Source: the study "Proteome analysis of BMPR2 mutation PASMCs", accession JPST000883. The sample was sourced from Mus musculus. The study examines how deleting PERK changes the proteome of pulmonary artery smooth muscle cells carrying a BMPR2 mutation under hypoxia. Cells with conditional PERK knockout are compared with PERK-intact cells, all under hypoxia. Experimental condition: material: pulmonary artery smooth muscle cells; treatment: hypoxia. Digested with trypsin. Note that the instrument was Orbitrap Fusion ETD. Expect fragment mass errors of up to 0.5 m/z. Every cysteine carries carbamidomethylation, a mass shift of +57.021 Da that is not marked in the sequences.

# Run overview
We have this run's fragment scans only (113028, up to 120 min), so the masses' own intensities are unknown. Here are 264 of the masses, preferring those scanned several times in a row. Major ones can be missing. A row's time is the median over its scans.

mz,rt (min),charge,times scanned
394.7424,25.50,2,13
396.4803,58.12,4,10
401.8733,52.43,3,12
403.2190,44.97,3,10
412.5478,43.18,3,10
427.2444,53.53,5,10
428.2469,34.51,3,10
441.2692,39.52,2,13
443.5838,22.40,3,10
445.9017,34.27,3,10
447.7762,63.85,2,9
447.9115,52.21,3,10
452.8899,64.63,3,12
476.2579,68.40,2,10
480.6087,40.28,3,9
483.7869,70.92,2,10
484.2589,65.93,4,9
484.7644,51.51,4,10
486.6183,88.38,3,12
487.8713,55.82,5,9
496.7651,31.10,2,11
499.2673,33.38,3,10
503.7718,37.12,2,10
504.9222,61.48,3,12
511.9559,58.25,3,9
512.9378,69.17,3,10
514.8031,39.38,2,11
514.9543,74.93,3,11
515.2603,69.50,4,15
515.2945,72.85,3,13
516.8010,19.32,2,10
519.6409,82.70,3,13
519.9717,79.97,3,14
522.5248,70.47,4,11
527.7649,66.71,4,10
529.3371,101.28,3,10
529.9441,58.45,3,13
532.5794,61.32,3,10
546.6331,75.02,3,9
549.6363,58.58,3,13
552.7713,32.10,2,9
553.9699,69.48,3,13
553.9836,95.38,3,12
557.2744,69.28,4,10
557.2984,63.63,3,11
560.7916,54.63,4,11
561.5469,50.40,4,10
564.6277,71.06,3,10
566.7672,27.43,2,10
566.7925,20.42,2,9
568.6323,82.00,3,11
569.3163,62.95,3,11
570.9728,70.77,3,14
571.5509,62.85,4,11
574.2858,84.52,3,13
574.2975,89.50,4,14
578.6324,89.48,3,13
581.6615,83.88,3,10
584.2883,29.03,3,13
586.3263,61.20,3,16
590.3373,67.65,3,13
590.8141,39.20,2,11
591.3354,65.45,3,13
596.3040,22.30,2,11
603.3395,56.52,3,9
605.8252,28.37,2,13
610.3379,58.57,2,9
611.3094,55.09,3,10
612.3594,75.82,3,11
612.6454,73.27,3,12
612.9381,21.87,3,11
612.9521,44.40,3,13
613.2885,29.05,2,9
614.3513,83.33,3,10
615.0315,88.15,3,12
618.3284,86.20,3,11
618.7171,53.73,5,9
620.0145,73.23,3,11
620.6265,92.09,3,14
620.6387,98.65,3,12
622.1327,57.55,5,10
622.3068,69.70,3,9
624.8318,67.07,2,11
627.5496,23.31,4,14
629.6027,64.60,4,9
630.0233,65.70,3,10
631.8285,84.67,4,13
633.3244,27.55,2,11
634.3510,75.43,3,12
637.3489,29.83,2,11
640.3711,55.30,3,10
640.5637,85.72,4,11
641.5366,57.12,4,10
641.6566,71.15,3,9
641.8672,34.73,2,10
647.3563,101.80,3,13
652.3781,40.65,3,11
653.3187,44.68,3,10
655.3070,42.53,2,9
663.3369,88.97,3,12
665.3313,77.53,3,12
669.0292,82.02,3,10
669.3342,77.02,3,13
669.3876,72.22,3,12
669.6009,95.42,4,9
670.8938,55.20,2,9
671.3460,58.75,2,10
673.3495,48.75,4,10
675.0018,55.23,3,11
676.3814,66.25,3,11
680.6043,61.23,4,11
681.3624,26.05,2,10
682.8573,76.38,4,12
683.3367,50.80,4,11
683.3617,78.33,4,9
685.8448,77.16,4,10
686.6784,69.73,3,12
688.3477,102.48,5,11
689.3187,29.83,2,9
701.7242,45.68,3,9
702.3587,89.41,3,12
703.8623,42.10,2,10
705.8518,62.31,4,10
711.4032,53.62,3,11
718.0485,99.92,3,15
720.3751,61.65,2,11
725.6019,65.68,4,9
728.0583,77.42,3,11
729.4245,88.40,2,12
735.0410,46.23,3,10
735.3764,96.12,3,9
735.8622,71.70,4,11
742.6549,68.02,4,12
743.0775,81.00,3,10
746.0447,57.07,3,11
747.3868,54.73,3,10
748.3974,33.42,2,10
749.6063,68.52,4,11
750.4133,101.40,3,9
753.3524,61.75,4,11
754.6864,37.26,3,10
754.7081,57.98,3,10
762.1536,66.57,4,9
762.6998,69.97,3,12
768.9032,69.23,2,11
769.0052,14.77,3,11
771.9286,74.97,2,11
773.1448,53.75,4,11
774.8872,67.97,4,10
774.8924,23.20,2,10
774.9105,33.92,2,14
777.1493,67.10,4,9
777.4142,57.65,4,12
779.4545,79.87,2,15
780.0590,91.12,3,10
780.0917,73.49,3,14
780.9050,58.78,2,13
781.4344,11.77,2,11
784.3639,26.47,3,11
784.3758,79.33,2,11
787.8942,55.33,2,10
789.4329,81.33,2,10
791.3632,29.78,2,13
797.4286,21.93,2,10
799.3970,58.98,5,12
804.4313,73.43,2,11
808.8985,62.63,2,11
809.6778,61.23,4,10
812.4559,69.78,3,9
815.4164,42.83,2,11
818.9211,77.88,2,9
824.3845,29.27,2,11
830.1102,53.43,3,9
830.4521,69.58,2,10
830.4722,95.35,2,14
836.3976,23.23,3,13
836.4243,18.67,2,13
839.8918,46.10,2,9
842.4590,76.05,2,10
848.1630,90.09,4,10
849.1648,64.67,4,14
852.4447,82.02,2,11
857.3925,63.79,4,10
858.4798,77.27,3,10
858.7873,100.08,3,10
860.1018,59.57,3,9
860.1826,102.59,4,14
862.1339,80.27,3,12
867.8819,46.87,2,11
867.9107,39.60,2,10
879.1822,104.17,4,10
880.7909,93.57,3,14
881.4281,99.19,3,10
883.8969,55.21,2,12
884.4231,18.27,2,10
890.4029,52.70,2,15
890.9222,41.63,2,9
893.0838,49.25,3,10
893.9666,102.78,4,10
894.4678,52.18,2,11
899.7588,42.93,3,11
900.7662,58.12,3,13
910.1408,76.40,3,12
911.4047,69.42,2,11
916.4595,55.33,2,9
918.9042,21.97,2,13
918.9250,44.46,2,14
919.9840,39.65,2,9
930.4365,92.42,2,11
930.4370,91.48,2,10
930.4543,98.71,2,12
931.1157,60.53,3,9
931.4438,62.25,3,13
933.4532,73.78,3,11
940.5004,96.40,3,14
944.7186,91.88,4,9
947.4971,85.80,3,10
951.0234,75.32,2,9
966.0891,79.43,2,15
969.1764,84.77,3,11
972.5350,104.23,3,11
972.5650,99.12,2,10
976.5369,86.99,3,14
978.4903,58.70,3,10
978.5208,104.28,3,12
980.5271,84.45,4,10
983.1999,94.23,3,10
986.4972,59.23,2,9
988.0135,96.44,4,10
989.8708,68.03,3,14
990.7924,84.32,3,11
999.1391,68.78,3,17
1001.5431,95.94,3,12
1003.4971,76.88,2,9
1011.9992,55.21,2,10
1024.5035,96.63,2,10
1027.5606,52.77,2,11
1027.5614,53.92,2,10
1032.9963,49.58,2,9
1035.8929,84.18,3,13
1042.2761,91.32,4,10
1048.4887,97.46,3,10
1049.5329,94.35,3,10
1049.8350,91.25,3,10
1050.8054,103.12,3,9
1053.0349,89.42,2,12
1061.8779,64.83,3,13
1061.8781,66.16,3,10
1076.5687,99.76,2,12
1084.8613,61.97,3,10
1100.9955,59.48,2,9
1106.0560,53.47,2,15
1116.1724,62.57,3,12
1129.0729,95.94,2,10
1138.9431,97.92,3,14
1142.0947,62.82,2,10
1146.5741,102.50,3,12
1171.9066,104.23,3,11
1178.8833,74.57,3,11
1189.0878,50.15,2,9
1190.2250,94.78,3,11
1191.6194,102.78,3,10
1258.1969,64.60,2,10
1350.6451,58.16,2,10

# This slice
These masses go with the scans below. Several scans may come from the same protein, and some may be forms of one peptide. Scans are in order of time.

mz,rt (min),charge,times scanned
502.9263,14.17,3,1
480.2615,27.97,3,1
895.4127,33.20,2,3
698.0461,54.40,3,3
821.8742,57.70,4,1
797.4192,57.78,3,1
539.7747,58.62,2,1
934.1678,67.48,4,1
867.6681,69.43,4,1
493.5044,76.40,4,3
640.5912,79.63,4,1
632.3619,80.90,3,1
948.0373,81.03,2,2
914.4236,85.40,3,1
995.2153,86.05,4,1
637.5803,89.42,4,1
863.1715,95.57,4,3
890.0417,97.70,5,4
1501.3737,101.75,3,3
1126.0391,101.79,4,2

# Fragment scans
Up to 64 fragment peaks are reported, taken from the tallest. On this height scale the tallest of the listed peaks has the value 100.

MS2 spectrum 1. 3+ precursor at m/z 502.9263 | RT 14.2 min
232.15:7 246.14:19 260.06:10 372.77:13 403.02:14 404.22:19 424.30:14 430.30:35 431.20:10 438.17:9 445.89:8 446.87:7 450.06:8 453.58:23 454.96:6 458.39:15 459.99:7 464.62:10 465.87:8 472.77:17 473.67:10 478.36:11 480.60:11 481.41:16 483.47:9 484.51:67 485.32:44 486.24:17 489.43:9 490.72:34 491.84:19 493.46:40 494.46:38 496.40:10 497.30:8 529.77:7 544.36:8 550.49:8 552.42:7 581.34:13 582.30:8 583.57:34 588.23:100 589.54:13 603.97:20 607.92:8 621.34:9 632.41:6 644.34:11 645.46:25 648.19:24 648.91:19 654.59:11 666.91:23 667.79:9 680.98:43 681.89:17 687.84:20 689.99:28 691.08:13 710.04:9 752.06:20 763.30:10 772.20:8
Sequence: AGFSREDRLEQAK
Confidence: 99%
Protein: Stimulator of interferon genes protein (Sting1, Q3TBT3)
Ion assignments:
y6²⁺ 372.77
y7²⁺ 430.30
b10²⁺ 581.34
y5 588.23
b11²⁺ 645.46
b6 648.19
b12²⁺ 680.98
y11²⁺ 689.99
b7 763.30

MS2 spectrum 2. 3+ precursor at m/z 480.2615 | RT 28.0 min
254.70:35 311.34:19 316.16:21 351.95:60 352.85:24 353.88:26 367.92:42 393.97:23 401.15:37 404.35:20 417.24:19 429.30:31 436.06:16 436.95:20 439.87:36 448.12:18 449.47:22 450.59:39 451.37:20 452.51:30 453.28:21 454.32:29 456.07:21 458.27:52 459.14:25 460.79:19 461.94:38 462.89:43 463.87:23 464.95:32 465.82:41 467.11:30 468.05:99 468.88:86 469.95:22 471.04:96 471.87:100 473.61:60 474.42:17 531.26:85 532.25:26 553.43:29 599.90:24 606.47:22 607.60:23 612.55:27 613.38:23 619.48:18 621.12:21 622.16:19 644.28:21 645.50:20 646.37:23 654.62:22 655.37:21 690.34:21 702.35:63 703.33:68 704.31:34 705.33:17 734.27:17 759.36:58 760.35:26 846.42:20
Sequence: unassigned

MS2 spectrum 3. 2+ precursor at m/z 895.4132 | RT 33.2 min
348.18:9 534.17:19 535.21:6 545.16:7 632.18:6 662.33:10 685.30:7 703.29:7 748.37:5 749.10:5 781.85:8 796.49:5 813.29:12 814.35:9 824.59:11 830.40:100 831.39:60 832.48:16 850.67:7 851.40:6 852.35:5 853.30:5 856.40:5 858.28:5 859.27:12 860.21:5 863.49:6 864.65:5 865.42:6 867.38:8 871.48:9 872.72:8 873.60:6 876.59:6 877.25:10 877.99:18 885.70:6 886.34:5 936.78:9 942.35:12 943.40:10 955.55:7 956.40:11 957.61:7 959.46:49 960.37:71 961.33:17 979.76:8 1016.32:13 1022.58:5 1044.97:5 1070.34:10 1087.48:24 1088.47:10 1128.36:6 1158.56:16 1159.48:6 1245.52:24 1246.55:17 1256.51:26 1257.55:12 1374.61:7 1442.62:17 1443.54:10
Sequence: AACLESAQEPAGAWSNK
Confidence: 99%
Protein: Vigilin (Hdlbp, Q8VDJ3)
Ion assignments:
y3 348.18
y4 534.17
y4+i 535.21
b5 545.16
b6 632.18
y6 662.33
b7-H2O 685.30
b7 703.29
b8-H2O 813.29
y15²⁺ 824.59
y8 830.40
prec-H2O²⁺ 886.34
b9-H2O 942.35
y9 959.46
b9 960.37
b9+i 961.33
y10 1087.48
y10+i 1088.47
b11 1128.36
y11 1158.56
y11+i 1159.48
y12 1245.52
y12+i 1246.55
b13 1256.51
b13+i 1257.55
y13 1374.61
b14 1442.62
b14+i 1443.54

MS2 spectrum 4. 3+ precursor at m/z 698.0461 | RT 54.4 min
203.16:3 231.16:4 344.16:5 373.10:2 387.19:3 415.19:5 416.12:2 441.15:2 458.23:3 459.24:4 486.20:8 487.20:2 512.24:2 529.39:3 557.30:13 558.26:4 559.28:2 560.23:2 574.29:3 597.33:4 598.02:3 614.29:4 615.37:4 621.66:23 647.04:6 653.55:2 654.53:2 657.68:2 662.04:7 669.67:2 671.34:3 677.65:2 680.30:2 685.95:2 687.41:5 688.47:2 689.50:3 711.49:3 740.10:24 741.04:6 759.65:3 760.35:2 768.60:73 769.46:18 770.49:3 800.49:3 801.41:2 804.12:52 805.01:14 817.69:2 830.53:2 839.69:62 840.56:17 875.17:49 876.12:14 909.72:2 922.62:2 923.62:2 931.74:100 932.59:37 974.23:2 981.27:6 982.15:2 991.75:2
Sequence: MVLAAAGGVEHQQLLDLAQK
Confidence: 99%
Protein: Cytochrome b-c1 complex subunit 1, mitochondrial (Uqcrc1, Q9CZ13)
Ion assignments:
a2 203.16
b2 231.16
b3 344.16
a4 387.19
b4 415.19
b4+i 416.12
a5 458.23
y4 459.24
b5 486.20
b5+i 487.20
b6 557.30
b6+i 558.26
y5 574.29
y10²⁺ 597.33
b7 614.29
y18³⁺ 621.66
b13²⁺ 647.04
y11²⁺ 662.04
b8 671.34
y6 687.41
y6+i 688.47
y12²⁺ 711.49
y13²⁺ 740.10
y14²⁺ 768.60
y7 800.49
y15²⁺ 804.12
y16²⁺ 839.69
y17²⁺ 875.17
y18²⁺ 931.74

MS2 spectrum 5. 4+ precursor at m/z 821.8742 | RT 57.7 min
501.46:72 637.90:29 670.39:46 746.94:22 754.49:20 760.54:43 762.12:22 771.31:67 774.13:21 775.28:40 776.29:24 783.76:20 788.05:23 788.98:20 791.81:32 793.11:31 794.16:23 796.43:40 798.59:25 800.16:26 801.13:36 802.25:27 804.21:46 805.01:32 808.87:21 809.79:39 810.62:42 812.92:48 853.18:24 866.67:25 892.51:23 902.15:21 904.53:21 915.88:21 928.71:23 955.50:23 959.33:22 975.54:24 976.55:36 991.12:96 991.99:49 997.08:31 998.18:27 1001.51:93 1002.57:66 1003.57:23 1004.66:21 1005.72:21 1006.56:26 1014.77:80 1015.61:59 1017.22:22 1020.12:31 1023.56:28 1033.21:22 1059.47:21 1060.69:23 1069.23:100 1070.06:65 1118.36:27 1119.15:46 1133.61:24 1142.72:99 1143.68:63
Sequence: DAPWTSNSSEKAPDMSSSEEFPSFGAQVAPK
Confidence: 90%
Protein: Vigilin (Hdlbp, Q8VDJ3)
Ion assignments:
b12²⁺ 637.90
y7 670.39
b15²⁺ or y23³⁺ 809.79
b16²⁺ 853.18
y9 904.53
y10 1001.51
y10+i 1002.57
b20²⁺ 1069.23
b21-H2O²⁺ 1133.61
b21²⁺ 1142.72

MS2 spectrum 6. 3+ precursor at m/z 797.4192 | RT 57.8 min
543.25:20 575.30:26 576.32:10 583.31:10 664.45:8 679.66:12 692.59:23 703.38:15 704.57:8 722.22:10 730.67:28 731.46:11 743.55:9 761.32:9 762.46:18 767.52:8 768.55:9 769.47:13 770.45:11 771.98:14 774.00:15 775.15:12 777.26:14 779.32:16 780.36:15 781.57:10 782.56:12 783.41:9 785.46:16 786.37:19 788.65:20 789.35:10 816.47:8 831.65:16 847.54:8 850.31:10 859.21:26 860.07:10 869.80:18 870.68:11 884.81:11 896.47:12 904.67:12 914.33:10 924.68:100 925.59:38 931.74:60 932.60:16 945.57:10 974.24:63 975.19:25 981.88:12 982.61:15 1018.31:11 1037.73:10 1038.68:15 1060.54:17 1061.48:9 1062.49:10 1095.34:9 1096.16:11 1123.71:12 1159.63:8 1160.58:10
Sequence: SLDKVMETQAQVDELKGIMVR
Confidence: 99%
Protein: Vesicle-associated membrane protein 7 (Vamp7, P70280)
Ion assignments:
b5 543.25
y5 575.30
y5+i 576.32
y6 703.38
y6+i 704.57
y7 816.47
y15²⁺ 859.21
y16²⁺ 924.68
y8 945.57
y17²⁺ 974.24
y9 1060.54
y9+i 1061.48
y10 1159.63

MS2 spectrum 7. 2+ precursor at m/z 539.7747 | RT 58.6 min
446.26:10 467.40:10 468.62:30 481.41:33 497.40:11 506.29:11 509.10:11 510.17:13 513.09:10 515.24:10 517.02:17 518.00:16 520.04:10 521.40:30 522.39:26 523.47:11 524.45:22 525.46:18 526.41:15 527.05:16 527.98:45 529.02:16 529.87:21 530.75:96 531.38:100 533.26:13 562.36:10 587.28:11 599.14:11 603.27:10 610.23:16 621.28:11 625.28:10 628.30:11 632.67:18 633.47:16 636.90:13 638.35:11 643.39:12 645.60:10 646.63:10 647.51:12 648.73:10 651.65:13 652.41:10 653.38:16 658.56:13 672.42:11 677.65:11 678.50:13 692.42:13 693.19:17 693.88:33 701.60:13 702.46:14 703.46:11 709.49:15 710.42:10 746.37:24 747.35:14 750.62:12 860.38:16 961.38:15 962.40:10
Sequence: FLADDALNTV
Confidence: 99%
Protein: Epithelial discoidin domain-containing receptor 1 (Ddr1, Q03146)
Ion assignments:
y4 446.26
prec-H2O²⁺ 530.75
b5 562.36
b7 746.37
b8 860.38
b9 961.38
b9+i 962.40

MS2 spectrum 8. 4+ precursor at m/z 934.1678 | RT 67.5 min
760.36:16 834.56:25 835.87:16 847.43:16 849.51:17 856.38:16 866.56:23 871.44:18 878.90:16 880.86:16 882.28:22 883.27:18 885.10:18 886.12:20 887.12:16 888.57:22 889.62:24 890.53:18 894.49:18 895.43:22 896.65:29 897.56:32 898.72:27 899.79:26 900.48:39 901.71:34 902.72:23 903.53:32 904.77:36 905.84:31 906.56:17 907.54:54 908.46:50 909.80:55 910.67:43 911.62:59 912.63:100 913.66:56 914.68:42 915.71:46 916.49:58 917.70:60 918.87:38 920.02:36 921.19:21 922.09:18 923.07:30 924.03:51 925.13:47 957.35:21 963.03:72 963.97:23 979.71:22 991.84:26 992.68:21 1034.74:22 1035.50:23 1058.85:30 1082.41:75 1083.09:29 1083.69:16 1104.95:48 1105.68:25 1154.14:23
Sequence: unidentified

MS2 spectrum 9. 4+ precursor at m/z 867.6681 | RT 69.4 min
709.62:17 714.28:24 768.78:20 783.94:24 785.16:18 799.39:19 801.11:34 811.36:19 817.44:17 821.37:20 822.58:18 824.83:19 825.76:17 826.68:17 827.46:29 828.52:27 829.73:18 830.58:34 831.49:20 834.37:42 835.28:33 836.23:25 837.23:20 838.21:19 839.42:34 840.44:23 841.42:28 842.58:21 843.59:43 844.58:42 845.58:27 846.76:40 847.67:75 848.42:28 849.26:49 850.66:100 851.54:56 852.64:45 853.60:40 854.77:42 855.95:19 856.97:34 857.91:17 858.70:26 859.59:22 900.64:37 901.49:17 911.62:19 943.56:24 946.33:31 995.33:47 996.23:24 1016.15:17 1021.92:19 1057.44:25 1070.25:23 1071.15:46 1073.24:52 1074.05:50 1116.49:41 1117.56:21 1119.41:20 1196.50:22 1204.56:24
Sequence: LGEGQFGEVHLCEVEDPQDLVSSDFPISVHK
Confidence: 90%
Protein: Epithelial discoidin domain-containing receptor 1 (Ddr1, Q03146)
Ion assignments:
y7 827.46
b16²⁺ 900.64
y25³⁺ 946.33
y26³⁺ 995.33
y19²⁺ 1071.15
y10 1116.49
y10+i 1117.56

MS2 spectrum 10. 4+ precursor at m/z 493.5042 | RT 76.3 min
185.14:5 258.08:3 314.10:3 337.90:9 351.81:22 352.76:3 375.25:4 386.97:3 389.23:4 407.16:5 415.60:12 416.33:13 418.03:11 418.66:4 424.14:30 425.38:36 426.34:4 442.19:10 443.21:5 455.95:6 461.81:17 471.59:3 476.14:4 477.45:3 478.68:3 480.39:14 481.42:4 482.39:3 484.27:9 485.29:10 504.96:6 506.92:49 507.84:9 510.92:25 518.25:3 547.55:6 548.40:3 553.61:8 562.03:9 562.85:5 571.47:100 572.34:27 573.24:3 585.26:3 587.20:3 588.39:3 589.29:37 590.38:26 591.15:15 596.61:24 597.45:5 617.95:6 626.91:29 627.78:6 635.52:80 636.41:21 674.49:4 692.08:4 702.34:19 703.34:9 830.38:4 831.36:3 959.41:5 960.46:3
Sequence: ALEQFLQEYFDGNLKR
Confidence: 99%
Protein: Protein disulfide-isomerase A3 (Pdia3, P27773)
Ion assignments:
b2 185.14
b3 314.10
y6²⁺ or b6²⁺ 351.81
y3 416.33
y10³⁺ or b4-H2O 424.14
y7²⁺ 425.38
b4 442.19
y11³⁺ 461.81
b8²⁺ 480.39
y8²⁺ 506.92
y12³⁺ 510.92
b9²⁺ 562.03
y9²⁺ 571.47
b5 589.29
y14³⁺ 596.61
y10²⁺ or b10²⁺ 635.52
y6 or b6 702.34
b7 830.38
b8 959.41
b8+i 960.46

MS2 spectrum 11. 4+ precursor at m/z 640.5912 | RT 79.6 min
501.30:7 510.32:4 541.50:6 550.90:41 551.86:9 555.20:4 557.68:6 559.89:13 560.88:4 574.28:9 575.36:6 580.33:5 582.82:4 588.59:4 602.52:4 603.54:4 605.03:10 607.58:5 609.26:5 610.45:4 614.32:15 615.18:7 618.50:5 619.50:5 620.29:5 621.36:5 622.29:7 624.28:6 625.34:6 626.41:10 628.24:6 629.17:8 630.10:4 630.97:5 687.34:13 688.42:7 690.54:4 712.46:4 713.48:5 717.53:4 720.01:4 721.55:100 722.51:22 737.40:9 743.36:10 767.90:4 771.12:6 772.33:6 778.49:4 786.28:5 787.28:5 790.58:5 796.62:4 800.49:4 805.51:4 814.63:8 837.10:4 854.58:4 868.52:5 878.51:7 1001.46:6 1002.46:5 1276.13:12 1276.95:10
Sequence: TATFAQALQSVPETQVSILDNGLR
Confidence: 90%
Protein: Cytochrome b-c1 complex subunit 1, mitochondrial (Uqcrc1, Q9CZ13)
Ion assignments:
b11-H2O²⁺ 550.90
b11²⁺ 559.89
y5 574.28
b6 620.29
y6 687.34
y6+i 688.42
y13²⁺ 721.55
y14²⁺ 771.12
y7 800.49
y15²⁺ 814.63
y16²⁺ 878.51
b10-H2O 1001.46

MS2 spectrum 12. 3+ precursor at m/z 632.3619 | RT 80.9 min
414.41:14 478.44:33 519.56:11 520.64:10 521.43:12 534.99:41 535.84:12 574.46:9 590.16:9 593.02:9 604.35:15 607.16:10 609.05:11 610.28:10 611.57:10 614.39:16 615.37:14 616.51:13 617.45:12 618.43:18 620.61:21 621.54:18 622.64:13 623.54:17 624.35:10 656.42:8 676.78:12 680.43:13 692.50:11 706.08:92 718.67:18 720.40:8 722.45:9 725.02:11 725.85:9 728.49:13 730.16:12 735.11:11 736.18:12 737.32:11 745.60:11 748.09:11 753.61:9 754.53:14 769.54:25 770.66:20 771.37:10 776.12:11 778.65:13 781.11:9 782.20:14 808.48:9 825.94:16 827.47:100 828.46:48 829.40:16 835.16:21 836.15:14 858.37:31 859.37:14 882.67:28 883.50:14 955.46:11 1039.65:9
Sequence: LLISGMDQPLPLRTDLI
Confidence: 99%
Protein: Stimulator of interferon genes protein (Sting1, Q3TBT3)
Ion assignments:
b9²⁺ 478.44
y9²⁺ 519.56
b10²⁺ 534.99
y12²⁺ 706.08
y13²⁺ 735.11
y14²⁺ 778.65
b15²⁺ or y15-H2O²⁺ 825.94
y7 827.47
y7+i 828.46
y15²⁺ 835.16
b8 858.37
b8+i 859.37
b16²⁺ or y16-H2O²⁺ 882.67
b9 955.46

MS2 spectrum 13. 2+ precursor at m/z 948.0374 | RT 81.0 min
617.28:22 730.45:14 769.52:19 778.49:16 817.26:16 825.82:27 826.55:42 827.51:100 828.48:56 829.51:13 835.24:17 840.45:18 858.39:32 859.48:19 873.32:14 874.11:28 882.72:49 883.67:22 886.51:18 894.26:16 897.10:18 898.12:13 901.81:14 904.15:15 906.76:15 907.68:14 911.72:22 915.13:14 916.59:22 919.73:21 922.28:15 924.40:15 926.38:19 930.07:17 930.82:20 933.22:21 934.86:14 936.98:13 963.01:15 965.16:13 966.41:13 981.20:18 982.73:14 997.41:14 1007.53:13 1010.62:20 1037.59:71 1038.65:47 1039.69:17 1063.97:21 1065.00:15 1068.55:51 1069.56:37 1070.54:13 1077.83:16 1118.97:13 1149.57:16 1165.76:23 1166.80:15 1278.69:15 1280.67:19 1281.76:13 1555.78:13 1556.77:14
Same neutral mass as scan 12, at another charge and at about the same time. Shared peaks include scan 12's b8, y7 and y14²⁺.
Sequence: LLISGMDQPLPLRTDLI
Confidence: 99%
Protein: Stimulator of interferon genes protein (Sting1, Q3TBT3)
Ion assignments:
y5 617.28
y6 or b7 730.45
y14²⁺ 778.49
y7 827.51
y7+i 828.48
b8-H2O 840.45
b8 858.39
b8+i 859.48
b16²⁺ or y16-H2O²⁺ 882.72
y9 1037.59
y9+i 1038.65
b10 1068.55
b10+i 1069.56
y10 1165.76
y10+i 1166.80
b12 1278.69
y11 1280.67
y11+i 1281.76
y14 1555.78
y14+i 1556.77

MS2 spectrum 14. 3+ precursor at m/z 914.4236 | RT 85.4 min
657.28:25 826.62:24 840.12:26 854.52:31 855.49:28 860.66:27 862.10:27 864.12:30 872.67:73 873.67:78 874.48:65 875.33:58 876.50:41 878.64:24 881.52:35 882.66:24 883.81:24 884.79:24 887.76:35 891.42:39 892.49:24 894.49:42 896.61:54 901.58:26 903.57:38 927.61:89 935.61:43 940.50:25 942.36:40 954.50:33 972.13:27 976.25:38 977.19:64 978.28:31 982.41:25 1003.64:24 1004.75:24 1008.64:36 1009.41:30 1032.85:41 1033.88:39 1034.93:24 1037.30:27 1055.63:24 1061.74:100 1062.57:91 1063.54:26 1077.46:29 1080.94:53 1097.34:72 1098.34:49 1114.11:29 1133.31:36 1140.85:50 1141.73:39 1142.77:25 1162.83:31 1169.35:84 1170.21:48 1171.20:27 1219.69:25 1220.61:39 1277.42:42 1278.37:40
Sequence: VSDTGSAGLM(+15.99)LVEFFAPWCGHCKR
Confidence: 95%
Protein: Protein disulfide-isomerase A3 (Pdia3, P27773)
Ion assignments:
y5 657.28
y7 1003.64

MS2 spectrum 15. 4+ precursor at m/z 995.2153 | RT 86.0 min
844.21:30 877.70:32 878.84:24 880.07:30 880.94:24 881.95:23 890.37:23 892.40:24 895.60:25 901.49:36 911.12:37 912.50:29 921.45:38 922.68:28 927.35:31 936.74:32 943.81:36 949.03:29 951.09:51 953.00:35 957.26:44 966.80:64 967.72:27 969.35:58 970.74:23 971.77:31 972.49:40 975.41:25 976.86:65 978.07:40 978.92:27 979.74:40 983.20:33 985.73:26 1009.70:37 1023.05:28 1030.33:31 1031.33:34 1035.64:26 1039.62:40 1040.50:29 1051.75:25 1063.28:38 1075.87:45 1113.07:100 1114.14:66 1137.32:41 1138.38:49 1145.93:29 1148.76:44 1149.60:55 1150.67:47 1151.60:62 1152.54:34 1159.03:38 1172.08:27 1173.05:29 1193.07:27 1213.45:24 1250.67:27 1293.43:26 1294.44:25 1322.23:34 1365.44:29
Sequence: MEYFRPNIVVSGCEAFEEDTWDELLIGDVEMKR
Confidence: 90%
Protein: Mitochondrial amidoxime reducing component 2 (Mtarc2, Q922Q1)
Ion assignments:
b16²⁺ 951.09
y16²⁺ 975.41
y17²⁺ 1039.62
y18²⁺ 1113.07
y19²⁺ 1148.76
y20²⁺ 1213.45
y21²⁺ 1293.43
y23²⁺ 1365.44

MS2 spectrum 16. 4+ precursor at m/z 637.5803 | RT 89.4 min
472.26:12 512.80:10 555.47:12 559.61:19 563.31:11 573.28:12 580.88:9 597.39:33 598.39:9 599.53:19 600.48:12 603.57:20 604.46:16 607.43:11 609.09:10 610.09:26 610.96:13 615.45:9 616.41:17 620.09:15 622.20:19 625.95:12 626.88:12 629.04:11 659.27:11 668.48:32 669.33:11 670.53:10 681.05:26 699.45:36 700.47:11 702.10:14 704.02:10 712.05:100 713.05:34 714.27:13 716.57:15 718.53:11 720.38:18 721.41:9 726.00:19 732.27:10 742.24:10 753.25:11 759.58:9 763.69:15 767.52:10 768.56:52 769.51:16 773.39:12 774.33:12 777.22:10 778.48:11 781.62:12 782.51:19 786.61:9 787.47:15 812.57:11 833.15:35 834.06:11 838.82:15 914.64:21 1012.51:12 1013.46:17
Sequence: STAISLFYELSENDLNFIKQSK
Confidence: 90%
Protein: Elongation factor 2 (Eef2, P58252)
Ion assignments:
b6 573.28
y11²⁺ 668.48
y12²⁺ 712.05
b7 720.38
b7+i 721.41
y13²⁺ 768.56
y14²⁺ 833.15
y15²⁺ 914.64
b9 1012.51

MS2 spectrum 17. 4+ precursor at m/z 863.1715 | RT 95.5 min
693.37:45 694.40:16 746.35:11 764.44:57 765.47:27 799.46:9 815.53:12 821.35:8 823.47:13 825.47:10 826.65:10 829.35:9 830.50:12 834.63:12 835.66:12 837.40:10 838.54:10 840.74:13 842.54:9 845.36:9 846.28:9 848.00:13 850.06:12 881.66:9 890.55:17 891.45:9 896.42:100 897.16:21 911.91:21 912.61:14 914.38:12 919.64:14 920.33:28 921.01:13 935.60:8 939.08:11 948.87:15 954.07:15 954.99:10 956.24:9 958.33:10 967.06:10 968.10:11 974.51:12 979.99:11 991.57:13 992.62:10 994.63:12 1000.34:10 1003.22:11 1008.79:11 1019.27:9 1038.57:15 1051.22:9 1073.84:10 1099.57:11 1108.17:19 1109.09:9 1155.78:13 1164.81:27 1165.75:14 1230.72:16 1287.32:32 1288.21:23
Sequence: EALLSSAVDHGSDEARFWQDLMNIAGTTLSSK
Confidence: 90%
Protein: T-complex protein 1 subunit beta (Cct2, P80314)
Ion assignments:
y7 693.37
y7+i 694.40
y8 764.44
y8+i 765.47
b24³⁺ 896.42
y10 991.57
y10+i 992.62
b20²⁺ 1108.17
b21²⁺ 1164.81
b23²⁺ 1287.32

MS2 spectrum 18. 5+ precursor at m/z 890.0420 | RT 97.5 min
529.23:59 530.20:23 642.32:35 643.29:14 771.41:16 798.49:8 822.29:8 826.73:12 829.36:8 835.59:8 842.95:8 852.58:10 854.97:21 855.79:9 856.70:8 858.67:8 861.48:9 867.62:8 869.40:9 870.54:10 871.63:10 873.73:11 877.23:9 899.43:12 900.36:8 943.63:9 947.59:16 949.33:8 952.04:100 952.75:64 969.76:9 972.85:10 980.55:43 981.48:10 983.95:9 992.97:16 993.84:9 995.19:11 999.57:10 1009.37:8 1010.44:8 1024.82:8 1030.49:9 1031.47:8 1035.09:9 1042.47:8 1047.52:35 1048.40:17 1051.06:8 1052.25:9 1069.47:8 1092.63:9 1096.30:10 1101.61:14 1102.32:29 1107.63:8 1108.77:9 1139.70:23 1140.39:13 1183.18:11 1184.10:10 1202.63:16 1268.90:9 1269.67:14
Sequence: AQDTAELFFEDVRLPANALLGEENKGFYYLMQELPQER as its M+1 isotope
Confidence: 80%
Protein: Long-chain specific acyl-CoA dehydrogenase, mitochondrial (Acadl, P51174), if the peptide is right
Ion assignments:
y4 529.23
y4+i 530.20
y5 642.32
y5+i 643.29
y6 771.41
y7 899.43
y7+i 900.36
b18²⁺ 995.19
y8 1030.49
y8+i 1031.47
b28³⁺ 1047.52

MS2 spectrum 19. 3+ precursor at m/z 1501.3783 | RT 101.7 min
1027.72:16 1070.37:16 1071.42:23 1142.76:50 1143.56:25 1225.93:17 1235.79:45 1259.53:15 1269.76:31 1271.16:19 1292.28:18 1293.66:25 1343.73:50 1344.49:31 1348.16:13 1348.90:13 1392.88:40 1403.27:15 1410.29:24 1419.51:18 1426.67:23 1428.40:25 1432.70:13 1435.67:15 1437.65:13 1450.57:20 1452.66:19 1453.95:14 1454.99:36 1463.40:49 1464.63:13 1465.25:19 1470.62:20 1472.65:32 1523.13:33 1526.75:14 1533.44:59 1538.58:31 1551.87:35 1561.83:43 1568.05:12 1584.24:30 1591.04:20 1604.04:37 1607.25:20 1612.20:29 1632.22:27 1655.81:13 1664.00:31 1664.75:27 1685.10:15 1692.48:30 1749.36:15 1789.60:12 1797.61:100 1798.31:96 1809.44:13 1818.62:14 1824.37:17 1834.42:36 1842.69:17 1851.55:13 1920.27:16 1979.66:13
Sequence: NSIDDEYAPAVFQLNQ(+0.98)LLWGSSPSGFMQWRPVAFSEEER
Confidence: 30%
Lower-ranked matches: NSIDDEYAPAVFQLN(+0.98)QLLWGSSPSGFMQWRPVAFSEEER, 25%; NSIDDEYAPAVFQLNQLLWGSSPSGFMQ(+0.98)WRPVAFSEEER, 20%
Protein: Glycosylated lysosomal membrane protein (Glmp, Q9JHJ3), if the peptide is right
Ion assignments (top candidate):
y20²⁺ 1142.76
b22²⁺ 1225.93
y21²⁺ 1235.79
y22²⁺ 1292.28
y23²⁺ 1348.90
b13-H2O 1432.70
b13 1450.57
y38³⁺ 1463.40
y25²⁺ 1470.62
y26²⁺ 1526.75
y27²⁺ 1591.04
y30²⁺ 1749.36
y31²⁺ 1798.31
b32-H2O²⁺ 1809.44
b32²⁺ 1818.62
y34²⁺ 1979.66

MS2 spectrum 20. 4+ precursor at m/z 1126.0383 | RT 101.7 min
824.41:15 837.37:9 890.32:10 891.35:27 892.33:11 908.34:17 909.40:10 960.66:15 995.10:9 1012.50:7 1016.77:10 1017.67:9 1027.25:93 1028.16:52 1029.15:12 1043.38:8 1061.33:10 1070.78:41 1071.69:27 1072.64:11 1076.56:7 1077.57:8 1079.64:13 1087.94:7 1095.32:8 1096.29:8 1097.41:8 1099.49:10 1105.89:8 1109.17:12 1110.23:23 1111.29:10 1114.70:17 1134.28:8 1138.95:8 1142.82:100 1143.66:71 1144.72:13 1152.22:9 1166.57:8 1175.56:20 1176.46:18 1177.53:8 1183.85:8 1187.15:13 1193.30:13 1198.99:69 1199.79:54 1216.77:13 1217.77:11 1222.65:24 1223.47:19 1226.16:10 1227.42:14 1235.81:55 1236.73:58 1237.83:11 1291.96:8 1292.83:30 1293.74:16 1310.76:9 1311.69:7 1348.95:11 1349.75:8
Sequence: NSIDDEYAPAVFQLNQLLWGSSPSGFMQWRPVAFSEEER
Confidence: 90%
Protein: Glycosylated lysosomal membrane protein (Glmp, Q9JHJ3)
Ion assignments:
b7 837.37
b8-H2O 890.32
b8-NH3 891.35
b8-NH3+i 892.33
b8 908.34
b8+i 909.40
y17²⁺ 1027.25
y18²⁺ 1070.78
b10 1076.56
y20²⁺ or y29³⁺ 1142.82
b11 1175.56
b11+i 1176.46
y31³⁺ 1198.99
y21²⁺ 1235.81
y23²⁺ 1348.95

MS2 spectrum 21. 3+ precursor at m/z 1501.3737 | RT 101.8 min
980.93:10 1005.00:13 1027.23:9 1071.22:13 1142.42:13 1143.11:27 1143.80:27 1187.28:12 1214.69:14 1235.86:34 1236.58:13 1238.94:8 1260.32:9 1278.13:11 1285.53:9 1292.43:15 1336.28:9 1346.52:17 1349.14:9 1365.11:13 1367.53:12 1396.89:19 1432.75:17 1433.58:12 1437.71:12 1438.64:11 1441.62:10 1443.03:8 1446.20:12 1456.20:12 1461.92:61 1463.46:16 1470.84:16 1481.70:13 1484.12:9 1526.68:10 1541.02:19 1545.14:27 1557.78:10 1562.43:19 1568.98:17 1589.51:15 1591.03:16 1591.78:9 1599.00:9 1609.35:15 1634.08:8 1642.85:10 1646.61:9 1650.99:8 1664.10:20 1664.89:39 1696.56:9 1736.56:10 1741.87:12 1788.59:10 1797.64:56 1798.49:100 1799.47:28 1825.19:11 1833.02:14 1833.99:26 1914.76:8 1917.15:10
Relative to scan 20, this peptide measures about 0.98 Da heavier. Shared peaks include scan 20's y18²⁺, y21²⁺ and y23²⁺.
Sequence: NSIDDEYAPAVFQLNQLLWGSSPSGFMQ(+0.98)WRPVAFSEEER
Confidence: 60%
Protein: Glycosylated lysosomal membrane protein (Glmp, Q9JHJ3), if the peptide is right
Ion assignments:
y18²⁺ 1071.22
y20²⁺ or y29³⁺ 1143.11
y21²⁺ 1235.86
y23²⁺ 1349.14
y36³⁺ 1396.89
y26²⁺ 1526.68
y27²⁺ 1591.03
y31²⁺ 1797.64

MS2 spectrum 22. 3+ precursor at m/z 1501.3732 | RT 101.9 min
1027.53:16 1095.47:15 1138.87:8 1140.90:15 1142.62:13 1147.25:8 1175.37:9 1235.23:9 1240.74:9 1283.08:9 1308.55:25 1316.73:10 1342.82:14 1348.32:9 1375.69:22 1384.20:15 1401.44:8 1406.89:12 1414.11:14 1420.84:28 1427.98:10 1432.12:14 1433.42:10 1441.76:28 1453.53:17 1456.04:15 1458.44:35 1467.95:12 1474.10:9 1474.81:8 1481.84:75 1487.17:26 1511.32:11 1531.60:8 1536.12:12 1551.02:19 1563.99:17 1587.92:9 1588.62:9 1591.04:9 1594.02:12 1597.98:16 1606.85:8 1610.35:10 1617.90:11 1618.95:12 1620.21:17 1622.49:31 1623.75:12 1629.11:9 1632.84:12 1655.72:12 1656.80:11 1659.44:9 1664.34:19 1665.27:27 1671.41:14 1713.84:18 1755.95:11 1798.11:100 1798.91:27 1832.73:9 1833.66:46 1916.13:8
Sequence: unassigned

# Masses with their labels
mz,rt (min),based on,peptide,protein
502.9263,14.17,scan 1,AGFSREDRLEQAK,Sting1
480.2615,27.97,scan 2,unlabelled,-
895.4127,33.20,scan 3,AACLESAQEPAGAWSNK,Hdlbp
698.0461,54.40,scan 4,MVLAAAGGVEHQQLLDLAQK,Uqcrc1
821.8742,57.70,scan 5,DAPWTSNSSEKAPDMSSSEEFPSFGAQVAPK,Hdlbp
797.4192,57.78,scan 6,SLDKVMETQAQVDELKGIMVR,Vamp7
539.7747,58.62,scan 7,FLADDALNTV,Ddr1
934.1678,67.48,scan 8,unlabelled,-
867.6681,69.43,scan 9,LGEGQFGEVHLCEVEDPQDLVSSDFPISVHK,Ddr1
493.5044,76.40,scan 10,ALEQFLQEYFDGNLKR,Pdia3
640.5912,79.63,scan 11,TATFAQALQSVPETQVSILDNGLR,Uqcrc1
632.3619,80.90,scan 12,LLISGMDQPLPLRTDLI,Sting1
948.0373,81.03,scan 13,LLISGMDQPLPLRTDLI,Sting1
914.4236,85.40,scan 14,VSDTGSAGLM(+15.99)LVEFFAPWCGHCKR,Pdia3
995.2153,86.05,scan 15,MEYFRPNIVVSGCEAFEEDTWDELLIGDVEMKR,Mtarc2
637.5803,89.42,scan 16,STAISLFYELSENDLNFIKQSK,Eef2
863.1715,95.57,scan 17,EALLSSAVDHGSDEARFWQDLMNIAGTTLSSK,Cct2
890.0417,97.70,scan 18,AQDTAELFFEDVRLPANALLGEENKGFYYLMQELPQER as its M+1 isotope (uncertain),"Acadl, if the peptide is right"
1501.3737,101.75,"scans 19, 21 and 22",NSIDDEYAPAVFQLNQLLWGSSPSGFMQ(+0.98)WRPVAFSEEER (uncertain),"Glmp, if the peptide is right"
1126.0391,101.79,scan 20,NSIDDEYAPAVFQLNQLLWGSSPSGFMQWRPVAFSEEER,Glmp

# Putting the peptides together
- Scans 1, 12 and 13: 2 peptides of Stimulator of interferon genes protein (Sting1, Q3TBT3). These scans cover residues 276-288 and 362-378 of its 378 residues.
- Scans 3 and 5: 2 peptides of Vigilin (Hdlbp, Q8VDJ3). These scans cover residues 51-67 and 1230-1260 of its 1268 residues.
- Scans 4 and 11: 2 peptides of Cytochrome b-c1 complex subunit 1, mitochondrial (Uqcrc1, Q9CZ13). These scans cover residues 35-58 and 229-248 of its 480 residues.
- Scans 7 and 9: 2 peptides of Epithelial discoidin domain-containing receptor 1 (Ddr1, Q03146). These scans cover residues 614-644 and 902-911 of its 911 residues.
- Scans 10 and 14: 2 peptides of Protein disulfide-isomerase A3 (Pdia3, P27773). These scans cover residues 39-62 and 348-363 of its 505 residues.